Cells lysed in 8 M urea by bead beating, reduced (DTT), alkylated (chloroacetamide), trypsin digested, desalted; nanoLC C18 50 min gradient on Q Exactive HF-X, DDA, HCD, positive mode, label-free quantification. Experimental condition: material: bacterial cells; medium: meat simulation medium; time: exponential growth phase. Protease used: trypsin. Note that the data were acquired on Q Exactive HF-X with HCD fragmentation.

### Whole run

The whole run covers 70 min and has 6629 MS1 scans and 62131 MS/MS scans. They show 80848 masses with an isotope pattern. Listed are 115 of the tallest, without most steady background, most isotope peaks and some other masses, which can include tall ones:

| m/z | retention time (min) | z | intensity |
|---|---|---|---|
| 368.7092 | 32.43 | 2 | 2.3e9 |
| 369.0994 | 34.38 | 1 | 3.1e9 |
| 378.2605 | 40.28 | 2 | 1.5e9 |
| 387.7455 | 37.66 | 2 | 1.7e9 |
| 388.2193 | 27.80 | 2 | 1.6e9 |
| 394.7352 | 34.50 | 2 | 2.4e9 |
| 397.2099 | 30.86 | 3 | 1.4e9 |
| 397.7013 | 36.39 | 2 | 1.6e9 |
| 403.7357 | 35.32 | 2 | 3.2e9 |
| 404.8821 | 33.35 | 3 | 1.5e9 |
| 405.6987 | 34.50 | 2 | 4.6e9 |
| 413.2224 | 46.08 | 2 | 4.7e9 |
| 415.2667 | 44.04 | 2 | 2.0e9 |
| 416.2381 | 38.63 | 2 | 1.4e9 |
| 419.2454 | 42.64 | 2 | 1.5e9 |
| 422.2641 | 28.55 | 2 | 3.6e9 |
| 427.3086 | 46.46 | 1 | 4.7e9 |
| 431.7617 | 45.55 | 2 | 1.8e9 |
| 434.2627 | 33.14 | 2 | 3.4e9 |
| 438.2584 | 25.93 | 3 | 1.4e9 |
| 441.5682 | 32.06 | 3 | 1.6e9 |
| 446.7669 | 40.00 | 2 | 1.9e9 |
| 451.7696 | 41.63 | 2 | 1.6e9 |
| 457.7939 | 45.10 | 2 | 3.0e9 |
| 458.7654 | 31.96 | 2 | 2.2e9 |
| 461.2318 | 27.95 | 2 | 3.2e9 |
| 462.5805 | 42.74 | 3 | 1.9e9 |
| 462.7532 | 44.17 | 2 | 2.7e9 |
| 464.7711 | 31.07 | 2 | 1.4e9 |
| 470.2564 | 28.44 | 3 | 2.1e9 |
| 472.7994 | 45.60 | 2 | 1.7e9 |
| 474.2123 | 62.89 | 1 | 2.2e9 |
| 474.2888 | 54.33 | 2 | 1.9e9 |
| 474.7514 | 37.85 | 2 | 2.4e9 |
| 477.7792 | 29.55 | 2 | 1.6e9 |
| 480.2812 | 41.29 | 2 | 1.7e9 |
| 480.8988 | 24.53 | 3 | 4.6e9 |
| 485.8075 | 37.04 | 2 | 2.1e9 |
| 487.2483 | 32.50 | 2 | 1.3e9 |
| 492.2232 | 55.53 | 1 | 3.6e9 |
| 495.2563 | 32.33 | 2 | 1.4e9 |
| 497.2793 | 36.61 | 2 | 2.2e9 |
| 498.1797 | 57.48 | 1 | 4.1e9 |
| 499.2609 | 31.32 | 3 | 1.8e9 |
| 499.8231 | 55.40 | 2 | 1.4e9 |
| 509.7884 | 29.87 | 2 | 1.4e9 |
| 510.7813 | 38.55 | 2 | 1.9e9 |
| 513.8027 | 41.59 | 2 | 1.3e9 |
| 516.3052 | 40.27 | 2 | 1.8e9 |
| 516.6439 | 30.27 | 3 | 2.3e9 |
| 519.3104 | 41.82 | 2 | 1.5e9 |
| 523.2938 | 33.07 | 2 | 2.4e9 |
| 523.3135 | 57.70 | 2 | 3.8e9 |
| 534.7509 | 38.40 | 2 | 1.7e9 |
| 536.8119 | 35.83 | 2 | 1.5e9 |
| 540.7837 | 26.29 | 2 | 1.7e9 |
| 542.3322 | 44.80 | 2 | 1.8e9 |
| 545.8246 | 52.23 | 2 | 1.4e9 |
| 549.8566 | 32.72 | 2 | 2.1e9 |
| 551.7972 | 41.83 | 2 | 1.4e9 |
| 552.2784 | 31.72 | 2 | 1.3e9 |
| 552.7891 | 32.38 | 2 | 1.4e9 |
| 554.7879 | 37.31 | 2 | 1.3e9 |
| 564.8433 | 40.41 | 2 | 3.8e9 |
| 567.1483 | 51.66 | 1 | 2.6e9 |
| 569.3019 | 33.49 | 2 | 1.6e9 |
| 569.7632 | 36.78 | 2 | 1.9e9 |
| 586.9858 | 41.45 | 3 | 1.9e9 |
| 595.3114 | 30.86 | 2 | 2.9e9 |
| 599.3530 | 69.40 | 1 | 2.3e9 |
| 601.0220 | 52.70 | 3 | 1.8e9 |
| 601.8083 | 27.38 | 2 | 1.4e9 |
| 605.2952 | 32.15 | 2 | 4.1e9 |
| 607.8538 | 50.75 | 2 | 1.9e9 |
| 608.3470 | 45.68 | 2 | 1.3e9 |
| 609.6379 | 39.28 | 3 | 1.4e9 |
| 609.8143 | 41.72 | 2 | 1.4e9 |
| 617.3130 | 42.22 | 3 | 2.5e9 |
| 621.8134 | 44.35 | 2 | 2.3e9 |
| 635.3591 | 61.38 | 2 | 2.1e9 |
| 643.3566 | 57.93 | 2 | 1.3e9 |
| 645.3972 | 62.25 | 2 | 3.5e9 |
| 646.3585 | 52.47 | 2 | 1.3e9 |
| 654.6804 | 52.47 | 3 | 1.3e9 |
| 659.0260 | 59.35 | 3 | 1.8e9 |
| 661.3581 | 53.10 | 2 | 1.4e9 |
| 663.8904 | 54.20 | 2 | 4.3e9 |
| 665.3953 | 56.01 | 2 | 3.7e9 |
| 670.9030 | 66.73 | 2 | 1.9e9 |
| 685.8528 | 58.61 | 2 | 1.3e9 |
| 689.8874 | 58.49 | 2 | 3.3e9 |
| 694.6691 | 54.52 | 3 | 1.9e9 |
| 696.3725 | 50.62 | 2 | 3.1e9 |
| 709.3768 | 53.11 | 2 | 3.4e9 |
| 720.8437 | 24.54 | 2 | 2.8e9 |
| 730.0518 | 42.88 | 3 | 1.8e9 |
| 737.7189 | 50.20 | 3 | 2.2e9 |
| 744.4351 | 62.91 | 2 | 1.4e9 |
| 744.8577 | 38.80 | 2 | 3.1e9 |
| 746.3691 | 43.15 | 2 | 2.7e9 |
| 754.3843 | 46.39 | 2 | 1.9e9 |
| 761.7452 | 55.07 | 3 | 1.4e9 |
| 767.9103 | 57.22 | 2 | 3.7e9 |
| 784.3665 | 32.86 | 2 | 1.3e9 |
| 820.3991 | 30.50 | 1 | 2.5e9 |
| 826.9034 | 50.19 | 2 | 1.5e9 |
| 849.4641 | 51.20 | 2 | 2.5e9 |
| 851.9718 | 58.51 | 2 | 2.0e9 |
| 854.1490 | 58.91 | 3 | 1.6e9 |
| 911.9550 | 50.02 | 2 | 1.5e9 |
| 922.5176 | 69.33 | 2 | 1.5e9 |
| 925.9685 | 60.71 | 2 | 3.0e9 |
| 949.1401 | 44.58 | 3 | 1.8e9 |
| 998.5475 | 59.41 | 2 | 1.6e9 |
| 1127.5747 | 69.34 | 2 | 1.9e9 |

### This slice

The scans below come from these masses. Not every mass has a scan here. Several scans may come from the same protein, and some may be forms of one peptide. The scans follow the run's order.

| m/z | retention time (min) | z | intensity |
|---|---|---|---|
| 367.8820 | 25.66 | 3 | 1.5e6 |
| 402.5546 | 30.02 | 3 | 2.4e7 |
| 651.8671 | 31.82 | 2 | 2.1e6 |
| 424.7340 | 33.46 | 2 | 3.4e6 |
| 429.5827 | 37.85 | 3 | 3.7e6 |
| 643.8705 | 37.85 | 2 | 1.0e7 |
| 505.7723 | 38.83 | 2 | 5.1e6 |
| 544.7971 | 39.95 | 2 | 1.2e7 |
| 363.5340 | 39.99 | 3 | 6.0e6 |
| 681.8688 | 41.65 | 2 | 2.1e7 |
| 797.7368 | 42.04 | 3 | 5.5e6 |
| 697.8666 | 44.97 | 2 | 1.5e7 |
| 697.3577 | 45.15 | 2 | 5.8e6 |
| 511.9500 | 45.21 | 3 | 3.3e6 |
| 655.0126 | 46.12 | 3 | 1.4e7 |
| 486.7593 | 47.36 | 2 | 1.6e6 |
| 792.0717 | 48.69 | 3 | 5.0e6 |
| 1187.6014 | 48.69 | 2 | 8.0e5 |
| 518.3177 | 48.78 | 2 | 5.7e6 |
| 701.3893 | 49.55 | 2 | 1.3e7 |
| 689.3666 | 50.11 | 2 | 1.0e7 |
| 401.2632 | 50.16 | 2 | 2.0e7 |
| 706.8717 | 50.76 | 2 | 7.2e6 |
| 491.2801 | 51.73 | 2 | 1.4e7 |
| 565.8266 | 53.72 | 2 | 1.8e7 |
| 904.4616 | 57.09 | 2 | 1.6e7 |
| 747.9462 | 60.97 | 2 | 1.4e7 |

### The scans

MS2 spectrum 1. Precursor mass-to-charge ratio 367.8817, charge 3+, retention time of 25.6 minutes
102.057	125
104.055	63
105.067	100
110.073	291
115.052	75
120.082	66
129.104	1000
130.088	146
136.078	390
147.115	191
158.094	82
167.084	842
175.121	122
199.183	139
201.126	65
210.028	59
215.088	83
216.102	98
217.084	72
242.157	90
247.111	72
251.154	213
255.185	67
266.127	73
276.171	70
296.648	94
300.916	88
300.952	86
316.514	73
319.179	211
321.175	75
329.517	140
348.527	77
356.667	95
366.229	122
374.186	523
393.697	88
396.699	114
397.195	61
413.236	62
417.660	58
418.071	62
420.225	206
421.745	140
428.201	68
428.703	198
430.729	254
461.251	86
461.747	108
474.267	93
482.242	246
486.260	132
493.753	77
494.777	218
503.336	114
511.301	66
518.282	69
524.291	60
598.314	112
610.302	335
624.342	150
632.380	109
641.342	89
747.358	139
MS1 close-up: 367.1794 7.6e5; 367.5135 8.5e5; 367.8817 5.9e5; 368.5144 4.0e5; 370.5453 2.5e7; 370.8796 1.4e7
Call: LKLHQYGSR
Estimated confidence: 98%
Also possible: -
Protein: Type III restriction-modification system DNA endonuclease res (hsdR, A0A1Z5AXF8)
Labelled peaks: 110.073 H immonium, 136.078 Y immonium, 158.094 y1-NH3, 175.121 y1, 296.648 y5-H2O(2+), 319.179 y3, 374.186 y6(2+), 430.729 y7(2+), 482.242 y4, 486.260 y8-NH3(2+), 494.777 y8(2+), 610.302 y5, 747.358 y6

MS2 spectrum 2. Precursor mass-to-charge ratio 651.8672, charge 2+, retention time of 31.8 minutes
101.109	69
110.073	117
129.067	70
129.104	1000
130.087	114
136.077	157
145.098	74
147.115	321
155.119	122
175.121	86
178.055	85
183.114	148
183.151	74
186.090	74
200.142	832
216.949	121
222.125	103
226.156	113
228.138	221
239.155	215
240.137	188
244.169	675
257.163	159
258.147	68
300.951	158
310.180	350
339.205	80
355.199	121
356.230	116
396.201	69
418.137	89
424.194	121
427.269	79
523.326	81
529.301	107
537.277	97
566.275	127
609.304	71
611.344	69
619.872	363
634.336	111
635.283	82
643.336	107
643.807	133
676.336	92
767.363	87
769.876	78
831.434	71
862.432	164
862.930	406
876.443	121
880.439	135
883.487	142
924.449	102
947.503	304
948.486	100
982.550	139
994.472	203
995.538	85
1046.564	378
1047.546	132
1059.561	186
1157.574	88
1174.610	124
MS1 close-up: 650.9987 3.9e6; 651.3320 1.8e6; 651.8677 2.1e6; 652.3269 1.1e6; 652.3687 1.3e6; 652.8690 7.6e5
Call: KQVASIM[Oxidation]GVEPK
Estimated confidence: 99%
Also possible: -
Protein: Cysteine desulfurase family protein (RAK27_16265, A0AAW9JX89)
Labelled peaks: 101.109 a1, 129.104 y1-H2O, 130.087 y1-NH3, 147.115 y1, 226.156 y2-H2O, 239.155 b2-H2O, 240.137 b2-NH3, 244.169 y2, 257.163 b2, 258.147 VAS internal, 339.205 b3-NH3, 355.199 y3-H2O, 356.230 b3, 427.269 b4, 529.301 y5, 643.336 precursor-NH3(2+), 676.336 y6, 831.434 b8, 876.443 y8, 947.503 y9, 1046.564 y10, 1059.561 b10, 1157.574 y11-NH3, 1174.610 y11

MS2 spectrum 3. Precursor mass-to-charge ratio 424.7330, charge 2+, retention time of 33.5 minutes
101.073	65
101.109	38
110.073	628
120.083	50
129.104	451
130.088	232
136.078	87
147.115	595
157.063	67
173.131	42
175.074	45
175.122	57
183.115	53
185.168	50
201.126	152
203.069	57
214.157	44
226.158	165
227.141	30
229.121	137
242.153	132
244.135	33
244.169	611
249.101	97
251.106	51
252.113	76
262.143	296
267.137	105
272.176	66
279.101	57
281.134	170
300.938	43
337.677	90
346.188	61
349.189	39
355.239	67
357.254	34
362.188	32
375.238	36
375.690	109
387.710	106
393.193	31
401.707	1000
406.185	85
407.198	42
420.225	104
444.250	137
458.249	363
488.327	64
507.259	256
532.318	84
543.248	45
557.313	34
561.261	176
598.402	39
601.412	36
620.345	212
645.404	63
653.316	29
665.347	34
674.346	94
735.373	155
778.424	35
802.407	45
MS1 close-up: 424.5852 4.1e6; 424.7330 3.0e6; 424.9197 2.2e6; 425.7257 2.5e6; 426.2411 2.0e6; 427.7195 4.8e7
Call: LDLSASSR
Estimated confidence: 90%
Also possible: -
Protein: Cysteine desulfurase family protein (RAK27_16265, A0AAW9JX89)
Labelled peaks: 175.122 y1, 201.126 a2, 229.121 b2, 349.189 y3, 420.225 y4, 507.259 y5, 620.345 y6, 674.346 b7, 735.373 y7
Apparently also in the isolation window: HNATHIQIIPK, 3+, precursor 424.58. Ions: 147.115 y1, 244.169 y2, 252.113 b2, 357.254 y3, 561.261 b5, 598.402 y5, 802.407 b7

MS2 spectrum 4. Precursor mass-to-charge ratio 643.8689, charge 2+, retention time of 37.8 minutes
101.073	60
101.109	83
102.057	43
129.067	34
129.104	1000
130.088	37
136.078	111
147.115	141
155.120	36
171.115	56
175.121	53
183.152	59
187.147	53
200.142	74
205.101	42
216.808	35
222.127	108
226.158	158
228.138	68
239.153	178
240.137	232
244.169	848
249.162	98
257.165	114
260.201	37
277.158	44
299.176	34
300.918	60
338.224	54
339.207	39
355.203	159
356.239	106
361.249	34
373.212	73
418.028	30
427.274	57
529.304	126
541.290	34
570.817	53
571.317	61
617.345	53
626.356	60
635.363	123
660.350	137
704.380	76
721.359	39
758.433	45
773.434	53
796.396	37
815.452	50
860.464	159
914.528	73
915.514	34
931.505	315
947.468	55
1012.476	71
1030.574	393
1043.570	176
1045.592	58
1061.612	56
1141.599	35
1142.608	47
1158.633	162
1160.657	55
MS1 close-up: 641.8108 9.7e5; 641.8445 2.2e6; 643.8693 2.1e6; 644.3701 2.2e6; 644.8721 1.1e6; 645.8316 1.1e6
Relative to scan 2, this peptide measures about 16.00 Da lighter. The peaks in common include scan 2's b2, b3, b4, y1, y2 and y5. Shifted by that mass: that scan's b8 to 815.452, b10 to 1043.570, y6 to 660.350, y8 to 860.464, y9 to 931.505.
Call: KQVASIMGVEPK
Estimated confidence: 99%
Also possible: -
Protein: Cysteine desulfurase family protein (RAK27_16265, A0AAW9JX89)
Labelled peaks: 101.073 Q immonium, 101.109 a1, 102.057 E immonium, 129.104 y1-H2O, 130.088 y1-NH3, 147.115 y1, 171.115 VA internal, 200.142 QV-CO internal, 226.158 y2-H2O, 228.138 QV internal, 239.153 b2-H2O, 240.137 b2-NH3, 244.169 y2, 257.165 b2, 299.176 QVA internal, 338.224 b3-H2O, 339.207 b3-NH3, 355.203 y3-H2O, 356.239 b3, 373.212 y3, 427.274 b4, 529.304 y5, 570.817 b11(2+), 571.317 b11(2+) iso1, 635.363 precursor-NH3(2+), 660.350 y6, 758.433 b7, 773.434 y7, 815.452 b8, 860.464 y8, 914.528 b9, 931.505 y9, 1030.574 y10, 1043.570 b10, 1141.599 y11-NH3, 1142.608 y11-NH3 iso1, 1158.633 y11

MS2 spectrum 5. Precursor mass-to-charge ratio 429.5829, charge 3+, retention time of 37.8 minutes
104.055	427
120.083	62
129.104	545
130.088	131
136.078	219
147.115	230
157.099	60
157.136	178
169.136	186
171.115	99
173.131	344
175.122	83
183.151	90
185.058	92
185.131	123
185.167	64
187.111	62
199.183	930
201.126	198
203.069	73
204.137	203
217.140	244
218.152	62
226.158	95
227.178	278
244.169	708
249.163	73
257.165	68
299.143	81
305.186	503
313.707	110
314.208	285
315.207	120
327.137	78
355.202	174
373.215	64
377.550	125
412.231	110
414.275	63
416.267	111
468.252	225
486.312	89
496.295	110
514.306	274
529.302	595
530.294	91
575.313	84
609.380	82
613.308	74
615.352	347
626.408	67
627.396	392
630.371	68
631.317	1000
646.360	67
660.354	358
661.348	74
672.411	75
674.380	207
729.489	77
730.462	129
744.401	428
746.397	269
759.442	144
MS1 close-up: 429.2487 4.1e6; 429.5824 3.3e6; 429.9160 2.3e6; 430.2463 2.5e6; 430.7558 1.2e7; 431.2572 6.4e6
The same neutral mass as scan 4, in a different charge state and at about the same time. The peaks in common include that scan's b2, y1, y2, y3, y5 and y6.
Call: KQVASIMGVEPK
Estimated confidence: 99%
Also possible: -
Protein: Cysteine desulfurase family protein (RAK27_16265, A0AAW9JX89)
Labelled peaks: 104.055 M immonium, 120.083 b2-H2O(2+), 129.104 y1-H2O, 130.088 y1-NH3, 147.115 y1, 187.111 y3(2+), 226.158 y2-H2O, 244.169 y2, 257.165 b2, 355.202 y3-H2O, 373.215 y3, 486.312 a5, 496.295 b5-H2O, 514.306 b5, 529.302 y5, 609.380 b6-H2O, 627.396 b6, 660.354 y6
Apparently also in the isolation window: ILYYTGK, 2+, precursor 429.25. Ions: 204.137 y2, 227.178 b2, 305.186 y3, 468.252 y4, 631.317 y5, 744.401 y6

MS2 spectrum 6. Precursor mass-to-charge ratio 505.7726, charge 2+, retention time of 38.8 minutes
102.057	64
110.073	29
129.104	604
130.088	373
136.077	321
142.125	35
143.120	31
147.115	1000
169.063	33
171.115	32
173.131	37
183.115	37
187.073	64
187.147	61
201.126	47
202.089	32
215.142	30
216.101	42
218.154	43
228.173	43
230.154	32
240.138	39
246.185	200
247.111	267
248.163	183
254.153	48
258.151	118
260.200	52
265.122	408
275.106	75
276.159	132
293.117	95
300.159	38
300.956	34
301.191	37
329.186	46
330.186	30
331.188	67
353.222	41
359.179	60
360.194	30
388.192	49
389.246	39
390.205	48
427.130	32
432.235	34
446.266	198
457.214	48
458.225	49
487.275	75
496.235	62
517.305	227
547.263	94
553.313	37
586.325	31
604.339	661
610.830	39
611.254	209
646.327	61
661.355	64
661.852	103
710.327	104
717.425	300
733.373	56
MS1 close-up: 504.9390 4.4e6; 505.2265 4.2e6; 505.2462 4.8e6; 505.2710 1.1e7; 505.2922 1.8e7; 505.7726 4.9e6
Call: EYLSAGLEK via the M+1 peak
Estimated confidence: 99%
Also possible: -
Protein: Cysteine desulfurase family protein (RAK27_16265, A0AAW9JX89)
Labelled peaks: 102.057 a1, 129.104 y1-H2O, 130.088 y1-NH3, 136.077 Y immonium, 143.120 GL-CO internal, 147.115 y1, 171.115 GL internal, 173.131 LS-CO internal, 183.115 LS-H2O internal, 201.126 LS internal, 216.101 SAG internal, 258.151 y2-H2O, 265.122 a2, 275.106 b2-H2O, 276.159 y2, 293.117 b2, 300.159 GLE internal, 329.186 LSAG internal, 388.192 b3-H2O, 389.246 y3, 432.235 y8-NH3(2+), 446.266 y4, 517.305 y5, 586.325 y6-H2O, 604.339 y6, 717.425 y7

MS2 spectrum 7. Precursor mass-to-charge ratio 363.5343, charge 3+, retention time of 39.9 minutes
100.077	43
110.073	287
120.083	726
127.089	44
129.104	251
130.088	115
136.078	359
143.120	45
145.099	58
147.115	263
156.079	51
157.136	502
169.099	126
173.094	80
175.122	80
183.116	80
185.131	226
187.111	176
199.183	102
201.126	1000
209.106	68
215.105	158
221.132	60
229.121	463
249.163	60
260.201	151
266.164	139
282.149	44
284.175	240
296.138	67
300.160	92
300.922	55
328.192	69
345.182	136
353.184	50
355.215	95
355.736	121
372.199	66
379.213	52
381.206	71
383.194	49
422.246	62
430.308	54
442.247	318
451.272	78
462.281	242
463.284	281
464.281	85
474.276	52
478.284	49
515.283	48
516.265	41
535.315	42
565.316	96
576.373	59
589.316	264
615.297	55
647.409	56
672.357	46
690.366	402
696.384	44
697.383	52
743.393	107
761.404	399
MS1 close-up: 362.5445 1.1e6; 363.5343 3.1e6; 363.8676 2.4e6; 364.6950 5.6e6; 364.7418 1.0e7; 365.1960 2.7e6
Call: VDLATFSAHK
Estimated confidence: 99%
Also possible: -
Protein: Cysteine desulfurase family protein (RAK27_16265, A0AAW9JX89)
Labelled peaks: 110.073 H immonium, 120.083 F immonium, 129.104 y1-H2O, 130.088 y1-NH3, 147.115 y1, 187.111 a2, 215.105 b2, 266.164 y2-H2O, 284.175 y2, 296.138 SAH internal, 300.160 DLA internal, 328.192 b3, 355.215 y3, 372.199 y7-H2O(2+), 381.206 y7(2+), 442.247 y4, 589.316 y5, 672.357 y6-H2O, 690.366 y6, 743.393 y7-H2O, 761.404 y7

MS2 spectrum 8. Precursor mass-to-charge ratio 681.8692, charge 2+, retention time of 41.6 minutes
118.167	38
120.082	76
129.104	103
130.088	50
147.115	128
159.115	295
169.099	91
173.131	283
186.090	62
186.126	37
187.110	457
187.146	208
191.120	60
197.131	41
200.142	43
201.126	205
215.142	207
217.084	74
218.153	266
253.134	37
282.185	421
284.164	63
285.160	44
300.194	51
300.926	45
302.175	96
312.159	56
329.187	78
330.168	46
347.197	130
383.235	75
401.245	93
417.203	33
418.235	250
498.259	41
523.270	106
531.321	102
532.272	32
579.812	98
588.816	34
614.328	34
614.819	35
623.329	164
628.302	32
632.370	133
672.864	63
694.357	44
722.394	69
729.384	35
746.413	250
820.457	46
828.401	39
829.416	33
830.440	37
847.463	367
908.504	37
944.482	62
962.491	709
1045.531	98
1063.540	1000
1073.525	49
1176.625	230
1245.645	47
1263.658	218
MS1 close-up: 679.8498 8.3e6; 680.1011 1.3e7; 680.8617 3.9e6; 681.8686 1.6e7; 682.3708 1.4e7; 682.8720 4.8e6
Call: VSLTDTNTLAEAK
Estimated confidence: 99%
Also possible: -
Protein: Cysteine desulfurase family protein (RAK27_16265, A0AAW9JX89)
Labelled peaks: 129.104 y1-H2O, 130.088 y1-NH3, 147.115 y1, 159.115 a2, 169.099 b2-H2O, 187.110 b2, 187.146 LT-CO internal, 197.131 LT-H2O internal, 200.142 y2-H2O, 201.126 y2-NH3, 215.142 LT internal, 217.084 TD internal, 218.153 y2, 282.185 b3-H2O, 284.164 SLT-H2O internal, 300.194 b3, 302.175 SLT internal, 329.187 y3-H2O, 330.168 y3-NH3, 347.197 y3, 383.235 b4-H2O, 401.245 b4, 417.203 SLTD internal, 418.235 y4, 498.259 b5-H2O, 523.270 y10-H2O(2+), 531.321 y5, 532.272 y10(2+), 579.812 y11-H2O(2+), 588.816 y11(2+), 623.329 y12-H2O(2+), 632.370 y6, 672.864 precursor-H2O(2+), 729.384 y7-NH3, 746.413 y7, 830.440 y8-NH3, 847.463 y8, 944.482 y9-H2O, 962.491 y9, 1045.531 y10-H2O, 1063.540 y10, 1176.625 y11, 1245.645 y12-H2O, 1263.658 y12

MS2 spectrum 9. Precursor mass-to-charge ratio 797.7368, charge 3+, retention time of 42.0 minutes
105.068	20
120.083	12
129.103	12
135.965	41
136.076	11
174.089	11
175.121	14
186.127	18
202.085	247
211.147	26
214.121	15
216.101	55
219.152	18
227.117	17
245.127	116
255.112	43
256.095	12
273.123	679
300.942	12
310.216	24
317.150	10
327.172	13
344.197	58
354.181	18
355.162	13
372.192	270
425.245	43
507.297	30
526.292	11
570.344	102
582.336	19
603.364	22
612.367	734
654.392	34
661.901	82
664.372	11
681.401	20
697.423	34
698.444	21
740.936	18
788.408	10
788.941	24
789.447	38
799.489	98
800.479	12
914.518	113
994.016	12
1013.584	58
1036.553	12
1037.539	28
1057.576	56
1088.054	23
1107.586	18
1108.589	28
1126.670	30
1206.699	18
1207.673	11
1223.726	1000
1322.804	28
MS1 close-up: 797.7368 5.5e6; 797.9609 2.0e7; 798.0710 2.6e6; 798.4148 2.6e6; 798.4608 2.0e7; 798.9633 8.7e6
Call: SQTSSSTLSAM[Oxidation]HVPENLATSAVR via the M+1 peak
Estimated confidence: 55%
Also possible: -
Protein: Cysteine desulfurase family protein (RAK27_16265, A0AAW9JX89), if the peptide is right
Labelled peaks: 175.121 y1, 216.101 b2, 317.150 b3, 994.016 y19(2+), 1037.539 y20(2+), 1057.576 y10, 1088.054 y21(2+)

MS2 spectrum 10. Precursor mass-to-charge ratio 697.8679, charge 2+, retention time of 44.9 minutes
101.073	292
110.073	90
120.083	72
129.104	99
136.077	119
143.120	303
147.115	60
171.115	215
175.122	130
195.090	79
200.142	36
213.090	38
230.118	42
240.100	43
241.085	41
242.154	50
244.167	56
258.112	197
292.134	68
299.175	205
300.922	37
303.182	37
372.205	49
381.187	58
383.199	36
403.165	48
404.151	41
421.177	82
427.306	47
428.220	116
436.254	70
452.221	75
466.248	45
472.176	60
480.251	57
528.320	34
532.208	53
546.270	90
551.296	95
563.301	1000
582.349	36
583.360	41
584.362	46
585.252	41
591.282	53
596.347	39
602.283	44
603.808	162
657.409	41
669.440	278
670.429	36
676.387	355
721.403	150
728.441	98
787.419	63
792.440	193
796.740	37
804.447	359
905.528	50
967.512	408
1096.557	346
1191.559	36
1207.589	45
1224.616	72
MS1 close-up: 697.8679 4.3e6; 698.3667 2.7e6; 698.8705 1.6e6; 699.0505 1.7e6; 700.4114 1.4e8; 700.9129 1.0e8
Call: SGTENLAGIVAM[Oxidation]SK via the M+1 peak
Estimated confidence: 90%
Also possible: -
Protein: Cysteine desulfurase family protein (RAK27_16265, A0AAW9JX89)
Labelled peaks: 129.104 y1-H2O, 147.115 y1, 381.187 y3, 452.221 y4, 472.176 b5-NH3, 551.296 y5, 585.252 b6-NH3, 602.283 b6, 721.403 y7, 728.441 y8-CH4SO, 792.440 y8, 905.528 y9

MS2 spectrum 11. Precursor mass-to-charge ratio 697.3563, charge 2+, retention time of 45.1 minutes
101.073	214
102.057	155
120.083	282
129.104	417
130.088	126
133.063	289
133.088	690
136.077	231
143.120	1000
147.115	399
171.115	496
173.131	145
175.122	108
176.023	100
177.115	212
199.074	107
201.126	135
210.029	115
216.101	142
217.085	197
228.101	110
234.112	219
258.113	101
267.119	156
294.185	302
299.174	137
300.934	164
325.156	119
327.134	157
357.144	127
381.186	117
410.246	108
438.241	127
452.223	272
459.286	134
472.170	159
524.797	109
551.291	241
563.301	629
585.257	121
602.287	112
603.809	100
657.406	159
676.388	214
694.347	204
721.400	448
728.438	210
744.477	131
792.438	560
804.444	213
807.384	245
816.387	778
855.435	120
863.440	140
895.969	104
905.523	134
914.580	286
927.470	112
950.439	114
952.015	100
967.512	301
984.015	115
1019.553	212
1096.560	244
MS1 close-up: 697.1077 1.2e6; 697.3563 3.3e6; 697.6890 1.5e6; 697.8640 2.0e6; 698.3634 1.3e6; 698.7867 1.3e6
Call: SGTENLAGIVAM[Oxidation]SK
Estimated confidence: 90%
Also possible: -
Protein: Cysteine desulfurase family protein (RAK27_16265, A0AAW9JX89)
Labelled peaks: 102.057 E immonium, 129.104 y1-H2O, 130.088 y1-NH3, 147.115 y1, 228.101 b3-H2O, 299.174 NLA internal, 357.144 b4-H2O, 381.186 y3, 452.223 y4, 472.170 b5-NH3, 551.291 y5, 585.257 b6-NH3, 602.287 b6, 721.400 y7, 728.438 y8-CH4SO, 792.438 y8, 905.523 y9

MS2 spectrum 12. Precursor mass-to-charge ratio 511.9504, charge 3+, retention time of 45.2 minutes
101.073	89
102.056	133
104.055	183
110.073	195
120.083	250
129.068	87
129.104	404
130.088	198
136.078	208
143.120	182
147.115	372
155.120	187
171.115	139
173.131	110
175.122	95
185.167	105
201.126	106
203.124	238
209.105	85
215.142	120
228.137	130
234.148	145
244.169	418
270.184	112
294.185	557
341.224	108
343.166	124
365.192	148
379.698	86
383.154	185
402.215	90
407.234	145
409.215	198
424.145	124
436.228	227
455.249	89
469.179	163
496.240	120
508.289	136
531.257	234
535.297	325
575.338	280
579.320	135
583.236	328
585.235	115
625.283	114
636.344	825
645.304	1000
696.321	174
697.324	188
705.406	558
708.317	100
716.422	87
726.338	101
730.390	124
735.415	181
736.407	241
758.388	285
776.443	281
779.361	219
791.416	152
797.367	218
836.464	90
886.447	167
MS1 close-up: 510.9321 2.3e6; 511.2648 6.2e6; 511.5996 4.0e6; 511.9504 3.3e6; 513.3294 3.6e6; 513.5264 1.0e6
Call: RSGTENLAGIVAMSK
Estimated confidence: 90%
Also possible: -
Protein: Cysteine desulfurase family protein (RAK27_16265, A0AAW9JX89)
Labelled peaks: 102.056 E immonium, 104.055 M immonium, 129.104 y1-H2O, 130.088 y1-NH3, 147.115 y1, 234.148 y2, 270.184 GIV internal, 341.224 AGIV internal, 365.192 y3, 379.698 b7(2+), 402.215 b4, 436.228 y4, 531.257 b5, 535.297 y5, 645.304 b6, 705.406 y7, 730.390 a7, 758.388 b7, 776.443 y8, 886.447 b9

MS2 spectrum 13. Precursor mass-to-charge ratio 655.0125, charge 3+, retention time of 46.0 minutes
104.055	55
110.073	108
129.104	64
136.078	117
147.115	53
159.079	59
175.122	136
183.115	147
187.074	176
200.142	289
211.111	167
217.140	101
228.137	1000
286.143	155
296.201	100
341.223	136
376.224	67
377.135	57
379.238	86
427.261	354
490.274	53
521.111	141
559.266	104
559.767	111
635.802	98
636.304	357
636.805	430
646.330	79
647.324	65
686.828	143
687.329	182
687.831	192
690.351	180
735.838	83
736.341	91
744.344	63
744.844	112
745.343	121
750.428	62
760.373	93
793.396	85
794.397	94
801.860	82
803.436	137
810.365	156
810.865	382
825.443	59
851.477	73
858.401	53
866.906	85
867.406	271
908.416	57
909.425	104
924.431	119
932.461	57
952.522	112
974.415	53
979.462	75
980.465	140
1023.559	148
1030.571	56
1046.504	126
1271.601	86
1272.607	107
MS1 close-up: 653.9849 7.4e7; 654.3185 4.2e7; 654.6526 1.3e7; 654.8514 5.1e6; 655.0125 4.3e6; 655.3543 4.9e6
Call: RVPEYDTANLLNEATQK via the M+1 peak
Estimated confidence: 90%
Also possible: -
Protein: Type III restriction-modification system DNA endonuclease res (hsdR, A0A1Z5AXF8)
Labelled peaks: 129.104 y1-H2O, 136.078 Y immonium, 147.115 y1, 376.224 y3, 690.351 y6, 760.373 b6, 803.436 y7, 932.461 b8, 1030.571 y9, 1046.504 b9

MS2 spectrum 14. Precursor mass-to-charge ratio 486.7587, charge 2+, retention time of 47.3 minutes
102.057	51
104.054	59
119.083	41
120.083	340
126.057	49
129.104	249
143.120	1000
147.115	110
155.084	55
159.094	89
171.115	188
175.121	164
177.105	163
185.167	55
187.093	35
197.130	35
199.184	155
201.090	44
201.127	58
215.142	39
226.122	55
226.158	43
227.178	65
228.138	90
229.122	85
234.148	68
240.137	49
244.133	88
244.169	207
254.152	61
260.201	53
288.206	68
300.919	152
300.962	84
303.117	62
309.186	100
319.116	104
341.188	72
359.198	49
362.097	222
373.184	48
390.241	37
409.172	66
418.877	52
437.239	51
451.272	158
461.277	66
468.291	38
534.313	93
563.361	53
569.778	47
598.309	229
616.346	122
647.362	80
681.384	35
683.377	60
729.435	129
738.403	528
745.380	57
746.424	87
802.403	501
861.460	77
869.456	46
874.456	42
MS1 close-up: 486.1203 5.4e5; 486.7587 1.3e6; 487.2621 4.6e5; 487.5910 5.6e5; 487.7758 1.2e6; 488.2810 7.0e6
Call: GIGFM[Oxidation]YIR
Estimated confidence: 99%
Also possible: -
Protein: Cysteine desulfurase family protein (RAK27_16265, A0AAW9JX89)
Labelled peaks: 104.054 M immonium, 120.083 F immonium, 143.120 a2, 171.115 b2, 175.121 y1, 228.138 b3, 288.206 y2, 451.272 y3, 534.313 y4-CH4SO, 598.309 y4, 681.384 y5-CH4SO, 738.403 y6-CH4SO, 745.380 y5, 802.403 y6

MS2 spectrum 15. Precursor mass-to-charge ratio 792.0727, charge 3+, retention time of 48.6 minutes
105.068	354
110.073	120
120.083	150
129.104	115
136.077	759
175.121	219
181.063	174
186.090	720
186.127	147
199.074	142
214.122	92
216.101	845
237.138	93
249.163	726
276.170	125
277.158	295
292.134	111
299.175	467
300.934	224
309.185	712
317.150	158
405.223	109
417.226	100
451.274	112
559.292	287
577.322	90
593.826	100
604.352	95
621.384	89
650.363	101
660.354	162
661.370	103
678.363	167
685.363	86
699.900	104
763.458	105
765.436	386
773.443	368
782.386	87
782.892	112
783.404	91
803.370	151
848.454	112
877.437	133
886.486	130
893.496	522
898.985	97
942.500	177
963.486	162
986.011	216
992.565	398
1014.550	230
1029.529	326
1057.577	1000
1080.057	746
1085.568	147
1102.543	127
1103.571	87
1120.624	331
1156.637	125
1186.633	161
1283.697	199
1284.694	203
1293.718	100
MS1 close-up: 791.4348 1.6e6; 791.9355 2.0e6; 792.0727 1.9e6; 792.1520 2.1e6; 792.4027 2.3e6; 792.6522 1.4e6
Call: SQTSSSTLSAMHVPENLATSAVR
Estimated confidence: 90%
Also possible: -
Protein: Cysteine desulfurase family protein (RAK27_16265, A0AAW9JX89)
Labelled peaks: 110.073 H immonium, 175.121 y1, 199.074 b2-NH3, 216.101 b2, 299.175 NLA internal, 317.150 b3, 604.352 y6, 783.404 y15-NH3(2+), 848.454 y16(2+), 898.985 y17(2+), 942.500 y18(2+), 986.011 y19(2+), 1029.529 y20(2+), 1057.577 y10, 1080.057 y21(2+), 1156.637 y11, 1293.718 y12

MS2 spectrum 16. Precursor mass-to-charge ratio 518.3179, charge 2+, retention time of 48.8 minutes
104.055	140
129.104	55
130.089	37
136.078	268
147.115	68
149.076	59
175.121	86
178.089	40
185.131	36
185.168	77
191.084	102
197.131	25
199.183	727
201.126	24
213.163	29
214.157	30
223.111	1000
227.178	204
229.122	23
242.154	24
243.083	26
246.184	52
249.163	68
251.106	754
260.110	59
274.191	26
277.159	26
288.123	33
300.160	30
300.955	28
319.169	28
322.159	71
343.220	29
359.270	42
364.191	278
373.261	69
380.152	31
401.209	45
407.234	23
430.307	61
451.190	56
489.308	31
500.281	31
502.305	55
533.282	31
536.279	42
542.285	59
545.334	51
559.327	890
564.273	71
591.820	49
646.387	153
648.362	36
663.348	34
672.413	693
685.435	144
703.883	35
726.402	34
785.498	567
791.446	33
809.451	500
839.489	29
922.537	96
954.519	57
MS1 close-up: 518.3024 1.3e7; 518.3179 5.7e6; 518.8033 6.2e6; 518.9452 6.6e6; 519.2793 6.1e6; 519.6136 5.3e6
Call: LLYTDALVK
Estimated confidence: 99%
Also possible: -
Protein: Cysteine desulfurase family protein (RAK27_16265, A0AAW9JX89)
Labelled peaks: 129.104 y1-H2O, 130.089 y1-NH3, 136.078 Y immonium, 147.115 y1, 199.183 a2, 227.178 b2, 246.184 y2, 288.123 TDA internal, 300.160 DAL internal, 359.270 y3, 380.152 YTD internal, 401.209 TDAL internal, 430.307 y4, 451.190 YTDA internal, 545.334 y5, 646.387 y6, 791.446 y7-H2O, 809.451 y7, 922.537 y8
Apparently also in the isolation window: SYLIGEVVR, 2+, precursor 518.30. Ions: 175.121 y1, 251.106 b2, 274.191 y2, 364.191 b3, 373.261 y3, 502.305 y4, 559.327 y5, 663.348 b6, 672.413 y6, 785.498 y7

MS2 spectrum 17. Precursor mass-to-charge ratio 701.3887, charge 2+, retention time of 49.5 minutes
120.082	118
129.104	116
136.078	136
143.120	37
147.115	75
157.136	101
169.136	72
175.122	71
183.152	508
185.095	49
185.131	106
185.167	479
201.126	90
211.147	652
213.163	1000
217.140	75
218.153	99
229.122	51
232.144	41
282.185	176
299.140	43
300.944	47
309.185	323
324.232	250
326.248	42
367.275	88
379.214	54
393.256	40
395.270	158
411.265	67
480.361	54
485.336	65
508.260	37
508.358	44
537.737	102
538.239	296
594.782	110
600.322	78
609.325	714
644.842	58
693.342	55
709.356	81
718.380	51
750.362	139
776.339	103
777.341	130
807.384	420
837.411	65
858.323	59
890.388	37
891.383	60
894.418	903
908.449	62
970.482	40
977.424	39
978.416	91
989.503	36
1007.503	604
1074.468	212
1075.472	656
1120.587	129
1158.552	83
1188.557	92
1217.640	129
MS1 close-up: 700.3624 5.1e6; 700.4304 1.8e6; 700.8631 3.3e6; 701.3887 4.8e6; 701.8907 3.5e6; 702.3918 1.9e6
Call: IAPLLSGGGQEFGR
Estimated confidence: 99%
Also possible: -
Protein: Cysteine desulfurase family protein (RAK27_16265, A0AAW9JX89)
Labelled peaks: 120.082 F immonium, 157.136 a2, 175.122 y1, 185.131 b2, 232.144 y2, 282.185 b3, 324.232 PLL internal, 367.275 a4, 379.214 y3, 395.270 b4, 411.265 PLLS internal, 480.361 a5, 508.260 y4, 508.358 b5, 600.322 y12-H2O(2+), 609.325 y12(2+), 644.842 y13(2+), 693.342 y6, 750.362 y7, 807.384 y8, 894.418 y9, 1007.503 y10, 1120.587 y11, 1217.640 y12
Apparently also in the isolation window: IMSYAQGFAQMR, 2+, precursor 701.85. Ions: 709.356 y6, 837.411 y7, 908.449 y8, 1158.552 y10

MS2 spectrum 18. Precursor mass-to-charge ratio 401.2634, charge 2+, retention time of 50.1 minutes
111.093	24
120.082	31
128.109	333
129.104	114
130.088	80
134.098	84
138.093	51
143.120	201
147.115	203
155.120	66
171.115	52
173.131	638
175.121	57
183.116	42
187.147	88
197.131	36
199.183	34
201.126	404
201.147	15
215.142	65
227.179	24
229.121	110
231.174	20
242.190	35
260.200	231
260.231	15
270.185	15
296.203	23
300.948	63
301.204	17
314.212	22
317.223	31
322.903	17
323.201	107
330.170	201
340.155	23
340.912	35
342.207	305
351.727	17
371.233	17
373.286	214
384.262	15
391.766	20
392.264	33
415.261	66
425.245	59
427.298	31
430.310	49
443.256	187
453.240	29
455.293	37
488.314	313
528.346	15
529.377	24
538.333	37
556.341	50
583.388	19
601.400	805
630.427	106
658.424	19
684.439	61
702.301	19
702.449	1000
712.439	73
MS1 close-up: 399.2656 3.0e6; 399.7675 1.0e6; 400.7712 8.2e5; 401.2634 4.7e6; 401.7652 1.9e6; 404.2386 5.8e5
Call: VTIDLLK
Estimated confidence: 99%
Also possible: -
Protein: Type III restriction-modification system DNA endonuclease res (hsdR, A0A1Z5AXF8)
Labelled peaks: 129.104 y1-H2O, 130.088 y1-NH3, 147.115 y1, 173.131 a2, 183.116 b2-H2O, 187.147 TI-CO internal, 197.131 TI-H2O internal, 199.183 LL-CO internal, 201.126 b2, 215.142 TI internal, 227.179 LL internal, 229.121 ID internal, 242.190 y2-H2O, 260.200 y2, 296.203 b3-H2O, 301.204 y5(2+), 314.212 b3, 330.170 TID internal, 342.207 IDL internal, 351.727 y6(2+), 373.286 y3, 443.256 TIDL internal, 455.293 IDLL internal, 488.314 y4, 583.388 y5-H2O, 601.400 y5, 684.439 y6-H2O, 702.449 y6

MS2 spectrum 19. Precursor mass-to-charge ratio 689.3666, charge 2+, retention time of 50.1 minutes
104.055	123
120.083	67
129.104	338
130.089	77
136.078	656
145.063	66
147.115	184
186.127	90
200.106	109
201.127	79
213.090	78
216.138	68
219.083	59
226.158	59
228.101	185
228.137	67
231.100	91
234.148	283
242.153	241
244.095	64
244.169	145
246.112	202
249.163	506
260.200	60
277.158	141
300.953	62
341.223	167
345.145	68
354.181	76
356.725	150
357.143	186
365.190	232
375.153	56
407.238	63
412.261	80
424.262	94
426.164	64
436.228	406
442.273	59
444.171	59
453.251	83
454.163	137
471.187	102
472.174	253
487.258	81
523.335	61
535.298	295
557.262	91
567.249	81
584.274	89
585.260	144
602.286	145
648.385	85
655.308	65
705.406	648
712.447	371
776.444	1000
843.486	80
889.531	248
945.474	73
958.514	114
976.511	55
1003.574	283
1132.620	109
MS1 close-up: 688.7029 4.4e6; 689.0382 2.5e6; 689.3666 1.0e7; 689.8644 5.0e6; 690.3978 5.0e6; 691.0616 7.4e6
Compared with scan 11, this peptide measures about 15.98 Da lighter. Recurring here: scan 11's b6 and y1. Shifted by that mass: scan 11's y5 to 535.298, y7 to 705.406, y8 to 776.444, y9 to 889.531.
Call: SGTENLAGIVAMSK
Estimated confidence: 99%
Also possible: -
Protein: Cysteine desulfurase family protein (RAK27_16265, A0AAW9JX89)
Labelled peaks: 104.055 M immonium, 129.104 y1-H2O, 130.089 y1-NH3, 145.063 b2, 147.115 y1, 213.090 TE-H2O internal, 216.138 y2-H2O, 219.083 MS internal, 228.101 b3-H2O, 228.137 NL internal, 231.100 TE internal, 234.148 y2, 242.153 LAG internal, 244.095 EN internal, 246.112 b3, 341.223 AGIV internal, 345.145 TEN internal, 357.143 b4-H2O, 365.190 y3, 375.153 b4, 436.228 y4, 471.187 b5-H2O, 472.174 b5-NH3, 535.298 y5, 584.274 b6-H2O, 585.260 b6-NH3, 602.286 b6, 648.385 y6, 655.308 b7-H2O, 705.406 y7, 776.444 y8, 889.531 y9, 1003.574 y10, 1132.620 y11

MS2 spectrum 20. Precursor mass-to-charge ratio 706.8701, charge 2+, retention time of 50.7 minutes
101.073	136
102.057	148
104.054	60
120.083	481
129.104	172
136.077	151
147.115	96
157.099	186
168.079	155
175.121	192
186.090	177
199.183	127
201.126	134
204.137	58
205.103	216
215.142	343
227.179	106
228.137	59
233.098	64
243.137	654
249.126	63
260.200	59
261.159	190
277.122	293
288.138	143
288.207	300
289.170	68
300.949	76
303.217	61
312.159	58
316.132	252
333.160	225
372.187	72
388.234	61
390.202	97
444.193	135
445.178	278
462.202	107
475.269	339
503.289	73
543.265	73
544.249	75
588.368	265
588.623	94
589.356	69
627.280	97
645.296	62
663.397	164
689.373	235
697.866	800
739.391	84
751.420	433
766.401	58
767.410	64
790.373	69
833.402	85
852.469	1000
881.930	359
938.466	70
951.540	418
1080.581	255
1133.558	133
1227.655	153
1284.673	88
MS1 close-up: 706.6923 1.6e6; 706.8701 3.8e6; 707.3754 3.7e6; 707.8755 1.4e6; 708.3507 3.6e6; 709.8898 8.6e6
Call: QGFEVTYLSVNR
Estimated confidence: 99%
Also possible: -
Protein: Cysteine desulfurase family protein (RAK27_16265, A0AAW9JX89)
Labelled peaks: 101.073 a1, 102.057 E immonium, 120.083 F immonium, 136.077 Y immonium, 168.079 b2-H2O, 175.121 y1, 186.090 b2, 201.126 VT internal, 249.126 FE-CO internal, 277.122 FE internal, 316.132 b3-NH3, 333.160 b3, 388.234 y3, 444.193 b4-H2O, 445.178 b4-NH3, 462.202 b4, 475.269 y4, 543.265 b5-H2O, 544.249 b5-NH3, 645.296 b6-NH3, 697.866 precursor-H2O(2+), 751.420 y6, 852.469 y7, 938.466 b8, 951.540 y8, 1080.581 y9, 1227.655 y10, 1284.673 y11

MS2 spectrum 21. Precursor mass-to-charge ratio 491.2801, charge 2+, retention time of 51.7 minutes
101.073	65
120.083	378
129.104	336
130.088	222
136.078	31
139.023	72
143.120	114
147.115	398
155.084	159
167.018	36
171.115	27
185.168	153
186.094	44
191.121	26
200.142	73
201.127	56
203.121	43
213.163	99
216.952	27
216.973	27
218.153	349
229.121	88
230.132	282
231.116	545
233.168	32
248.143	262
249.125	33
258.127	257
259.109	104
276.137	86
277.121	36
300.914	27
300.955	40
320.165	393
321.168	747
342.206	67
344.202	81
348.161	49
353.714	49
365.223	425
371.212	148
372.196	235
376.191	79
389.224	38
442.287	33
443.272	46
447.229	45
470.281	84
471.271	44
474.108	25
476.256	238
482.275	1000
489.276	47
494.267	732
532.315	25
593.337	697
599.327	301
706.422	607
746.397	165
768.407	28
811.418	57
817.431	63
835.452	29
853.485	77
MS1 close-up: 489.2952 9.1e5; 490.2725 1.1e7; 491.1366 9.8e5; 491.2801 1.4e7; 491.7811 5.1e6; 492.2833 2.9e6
Call: QFLVEFAK
Estimated confidence: 99%
Also possible: -
Protein: Cysteine desulfurase family protein (RAK27_16265, A0AAW9JX89)
Labelled peaks: 101.073 a1, 120.083 F immonium, 129.104 y1-H2O, 130.088 y1-NH3, 147.115 y1, 185.168 LV-CO internal, 200.142 y2-H2O, 201.127 y2-NH3, 213.163 LV internal, 218.153 y2, 229.121 VE internal, 248.143 a2, 249.125 EF-CO internal, 258.127 b2-H2O, 259.109 b2-NH3, 276.137 b2, 277.121 EF internal, 342.206 LVE internal, 348.161 EFA internal, 353.714 y6(2+), 365.223 y3, 371.212 b3-H2O, 372.196 b3-NH3, 376.191 VEF internal, 389.224 b3, 447.229 VEFA internal, 470.281 b4-H2O, 471.271 b4-NH3, 476.256 y4-H2O, 482.275 precursor-H2O(2+), 489.276 FLVE internal, 494.267 y4, 593.337 y5, 599.327 b5-H2O, 706.422 y6, 746.397 b6-H2O, 817.431 b7-H2O, 835.452 b7, 853.485 y7

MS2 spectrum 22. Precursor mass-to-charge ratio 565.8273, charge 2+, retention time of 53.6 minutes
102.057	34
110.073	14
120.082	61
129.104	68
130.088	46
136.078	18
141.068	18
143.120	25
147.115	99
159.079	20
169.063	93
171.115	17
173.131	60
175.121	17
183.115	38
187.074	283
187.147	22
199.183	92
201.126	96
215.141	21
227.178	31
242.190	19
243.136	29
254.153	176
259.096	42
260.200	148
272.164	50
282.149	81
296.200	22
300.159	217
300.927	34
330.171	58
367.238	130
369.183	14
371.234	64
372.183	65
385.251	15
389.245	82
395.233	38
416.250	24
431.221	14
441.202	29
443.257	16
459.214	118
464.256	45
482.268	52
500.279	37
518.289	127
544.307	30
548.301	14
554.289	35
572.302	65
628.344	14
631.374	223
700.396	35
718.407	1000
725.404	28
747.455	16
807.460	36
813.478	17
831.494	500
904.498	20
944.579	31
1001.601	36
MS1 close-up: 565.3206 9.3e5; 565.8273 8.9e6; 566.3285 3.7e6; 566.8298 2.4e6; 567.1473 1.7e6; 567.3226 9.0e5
Call: EGIISLEELK
Estimated confidence: 99%
Also possible: -
Protein: Cysteine desulfurase family protein (RAK27_16265, A0AAW9JX89)
Labelled peaks: 102.057 a1, 129.104 y1-H2O, 130.088 y1-NH3, 143.120 GI-CO internal, 147.115 y1, 159.079 a2, 169.063 b2-H2O, 171.115 GI internal, 173.131 IS-CO internal, 183.115 IS-H2O internal, 187.074 b2, 199.183 II-CO internal, 201.126 IS internal, 215.141 LE-CO internal, 227.178 II internal, 242.190 y2-H2O, 243.136 LE internal, 259.096 EE internal, 260.200 y2, 272.164 a3, 282.149 b3-H2O, 300.159 b3, 330.171 SLE internal, 371.234 y3-H2O, 372.183 LEE internal, 389.245 y3, 395.233 b4-H2O, 416.250 y7(2+), 443.257 ISLE internal, 459.214 SLEE internal, 482.268 b5-H2O, 500.279 b5, 518.289 y4, 631.374 y5, 700.396 y6-H2O, 718.407 y6, 813.478 y7-H2O, 831.494 y7, 944.579 y8, 1001.601 y9

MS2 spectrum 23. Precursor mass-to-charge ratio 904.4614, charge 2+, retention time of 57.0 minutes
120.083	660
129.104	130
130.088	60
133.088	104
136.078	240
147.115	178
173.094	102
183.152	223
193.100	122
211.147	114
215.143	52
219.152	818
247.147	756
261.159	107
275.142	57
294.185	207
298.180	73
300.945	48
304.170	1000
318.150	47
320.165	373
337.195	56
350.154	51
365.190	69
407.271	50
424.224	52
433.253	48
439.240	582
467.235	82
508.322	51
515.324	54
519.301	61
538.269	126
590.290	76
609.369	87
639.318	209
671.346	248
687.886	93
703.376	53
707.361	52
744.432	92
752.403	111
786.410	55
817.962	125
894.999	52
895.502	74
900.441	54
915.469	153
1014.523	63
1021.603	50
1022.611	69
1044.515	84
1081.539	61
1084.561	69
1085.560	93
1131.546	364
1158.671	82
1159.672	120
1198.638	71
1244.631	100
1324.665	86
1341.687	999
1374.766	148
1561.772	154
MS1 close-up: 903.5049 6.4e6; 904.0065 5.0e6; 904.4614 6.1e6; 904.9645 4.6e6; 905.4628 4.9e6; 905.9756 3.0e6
Call: FVGYPISEYLTNYNK
Estimated confidence: 99%
Also possible: -
Protein: Type III restriction-modification system DNA endonuclease res (hsdR, A0A1Z5AXF8)
Labelled peaks: 120.083 F immonium, 129.104 y1-H2O, 130.088 y1-NH3, 136.078 Y immonium, 147.115 y1, 183.152 PI-CO internal, 211.147 PI internal, 215.143 LT internal, 219.152 a2, 247.147 b2, 261.159 y2, 298.180 PIS internal, 304.170 b3, 318.150 GYP internal, 424.224 y3, 439.240 a4, 467.235 b4, 538.269 y4, 590.290 PISEY internal, 639.318 y5, 671.346 y11(2+), 703.376 PISEYL internal, 752.403 y6, 915.469 y7, 1044.515 y8, 1131.546 y9, 1244.631 y10, 1324.665 y11-NH3, 1341.687 y11, 1561.772 y13
Apparently also in the isolation window: TAFISQHDIAITTLFK, 2+, precursor 903.51. Ions: 173.094 b2, 294.185 y2, 320.165 b3, 407.271 y3, 433.253 b4, 508.322 y4, 609.369 y5, 1021.603 y9, 1084.561 b10, 1158.671 y10

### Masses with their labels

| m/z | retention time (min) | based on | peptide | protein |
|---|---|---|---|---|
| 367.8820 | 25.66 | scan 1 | LKLHQYGSR | hsdR |
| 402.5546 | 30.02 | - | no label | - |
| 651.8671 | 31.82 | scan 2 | KQVASIM[Oxidation]GVEPK | Cysteine desulfurase family protein (A0AAW9JX89) |
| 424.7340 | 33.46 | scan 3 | LDLSASSR | Cysteine desulfurase family protein (A0AAW9JX89) |
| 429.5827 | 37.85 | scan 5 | KQVASIMGVEPK | Cysteine desulfurase family protein (A0AAW9JX89) |
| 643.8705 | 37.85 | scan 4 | KQVASIMGVEPK | Cysteine desulfurase family protein (A0AAW9JX89) |
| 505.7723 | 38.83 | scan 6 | EYLSAGLEK via the M+1 peak | Cysteine desulfurase family protein (A0AAW9JX89) |
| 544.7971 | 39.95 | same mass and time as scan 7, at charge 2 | VDLATFSAHK | Cysteine desulfurase family protein (A0AAW9JX89) |
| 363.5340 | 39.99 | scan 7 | VDLATFSAHK | Cysteine desulfurase family protein (A0AAW9JX89) |
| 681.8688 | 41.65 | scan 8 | VSLTDTNTLAEAK | Cysteine desulfurase family protein (A0AAW9JX89) |
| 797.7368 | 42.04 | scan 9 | SQTSSSTLSAM[Oxidation]HVPENLATSAVR via the M+1 peak (uncertain) | Cysteine desulfurase family protein (A0AAW9JX89), if the peptide is right |
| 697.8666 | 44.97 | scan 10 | SGTENLAGIVAM[Oxidation]SK via the M+1 peak | Cysteine desulfurase family protein (A0AAW9JX89) |
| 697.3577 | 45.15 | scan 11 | SGTENLAGIVAM[Oxidation]SK | Cysteine desulfurase family protein (A0AAW9JX89) |
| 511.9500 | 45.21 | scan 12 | RSGTENLAGIVAMSK | Cysteine desulfurase family protein (A0AAW9JX89) |
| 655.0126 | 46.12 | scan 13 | RVPEYDTANLLNEATQK via the M+1 peak | hsdR |
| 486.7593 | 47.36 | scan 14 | GIGFM[Oxidation]YIR | Cysteine desulfurase family protein (A0AAW9JX89) |
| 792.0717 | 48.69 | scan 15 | SQTSSSTLSAMHVPENLATSAVR | Cysteine desulfurase family protein (A0AAW9JX89) |
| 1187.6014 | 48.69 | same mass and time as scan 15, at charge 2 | SQTSSSTLSAMHVPENLATSAVR | Cysteine desulfurase family protein (A0AAW9JX89) |
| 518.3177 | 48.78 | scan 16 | LLYTDALVK | Cysteine desulfurase family protein (A0AAW9JX89) |
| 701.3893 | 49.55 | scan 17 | IAPLLSGGGQEFGR | Cysteine desulfurase family protein (A0AAW9JX89) |
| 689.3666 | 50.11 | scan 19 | SGTENLAGIVAMSK | Cysteine desulfurase family protein (A0AAW9JX89) |
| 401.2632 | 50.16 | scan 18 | VTIDLLK | hsdR |
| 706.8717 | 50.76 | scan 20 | QGFEVTYLSVNR | Cysteine desulfurase family protein (A0AAW9JX89) |
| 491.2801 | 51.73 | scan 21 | QFLVEFAK | Cysteine desulfurase family protein (A0AAW9JX89) |
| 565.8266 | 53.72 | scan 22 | EGIISLEELK | Cysteine desulfurase family protein (A0AAW9JX89) |
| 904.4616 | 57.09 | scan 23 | FVGYPISEYLTNYNK | hsdR |
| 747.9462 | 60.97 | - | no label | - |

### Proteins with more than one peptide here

- Scans 1, 13, 18 and 23: 4 peptides of Type III restriction-modification system DNA endonuclease res (hsdR, A0A1Z5AXF8). These scans cover residues 556-562, 581-612 and 675-683 of its 809 residues.
- Scans 2, 3, 4, 5, 6, 7, 8, 10, 11, 12, 14, 15, 16, 17, 19, 20, 21 and 22: 14 peptides of Cysteine desulfurase family protein (RAK27_16265, A0AAW9JX89). These scans cover residues 50-61, 111-132, 185-202, 208-215, 220-248, 252-260, 269-277 and 327-370 of its 379 residues. Scan 9 may belong here too.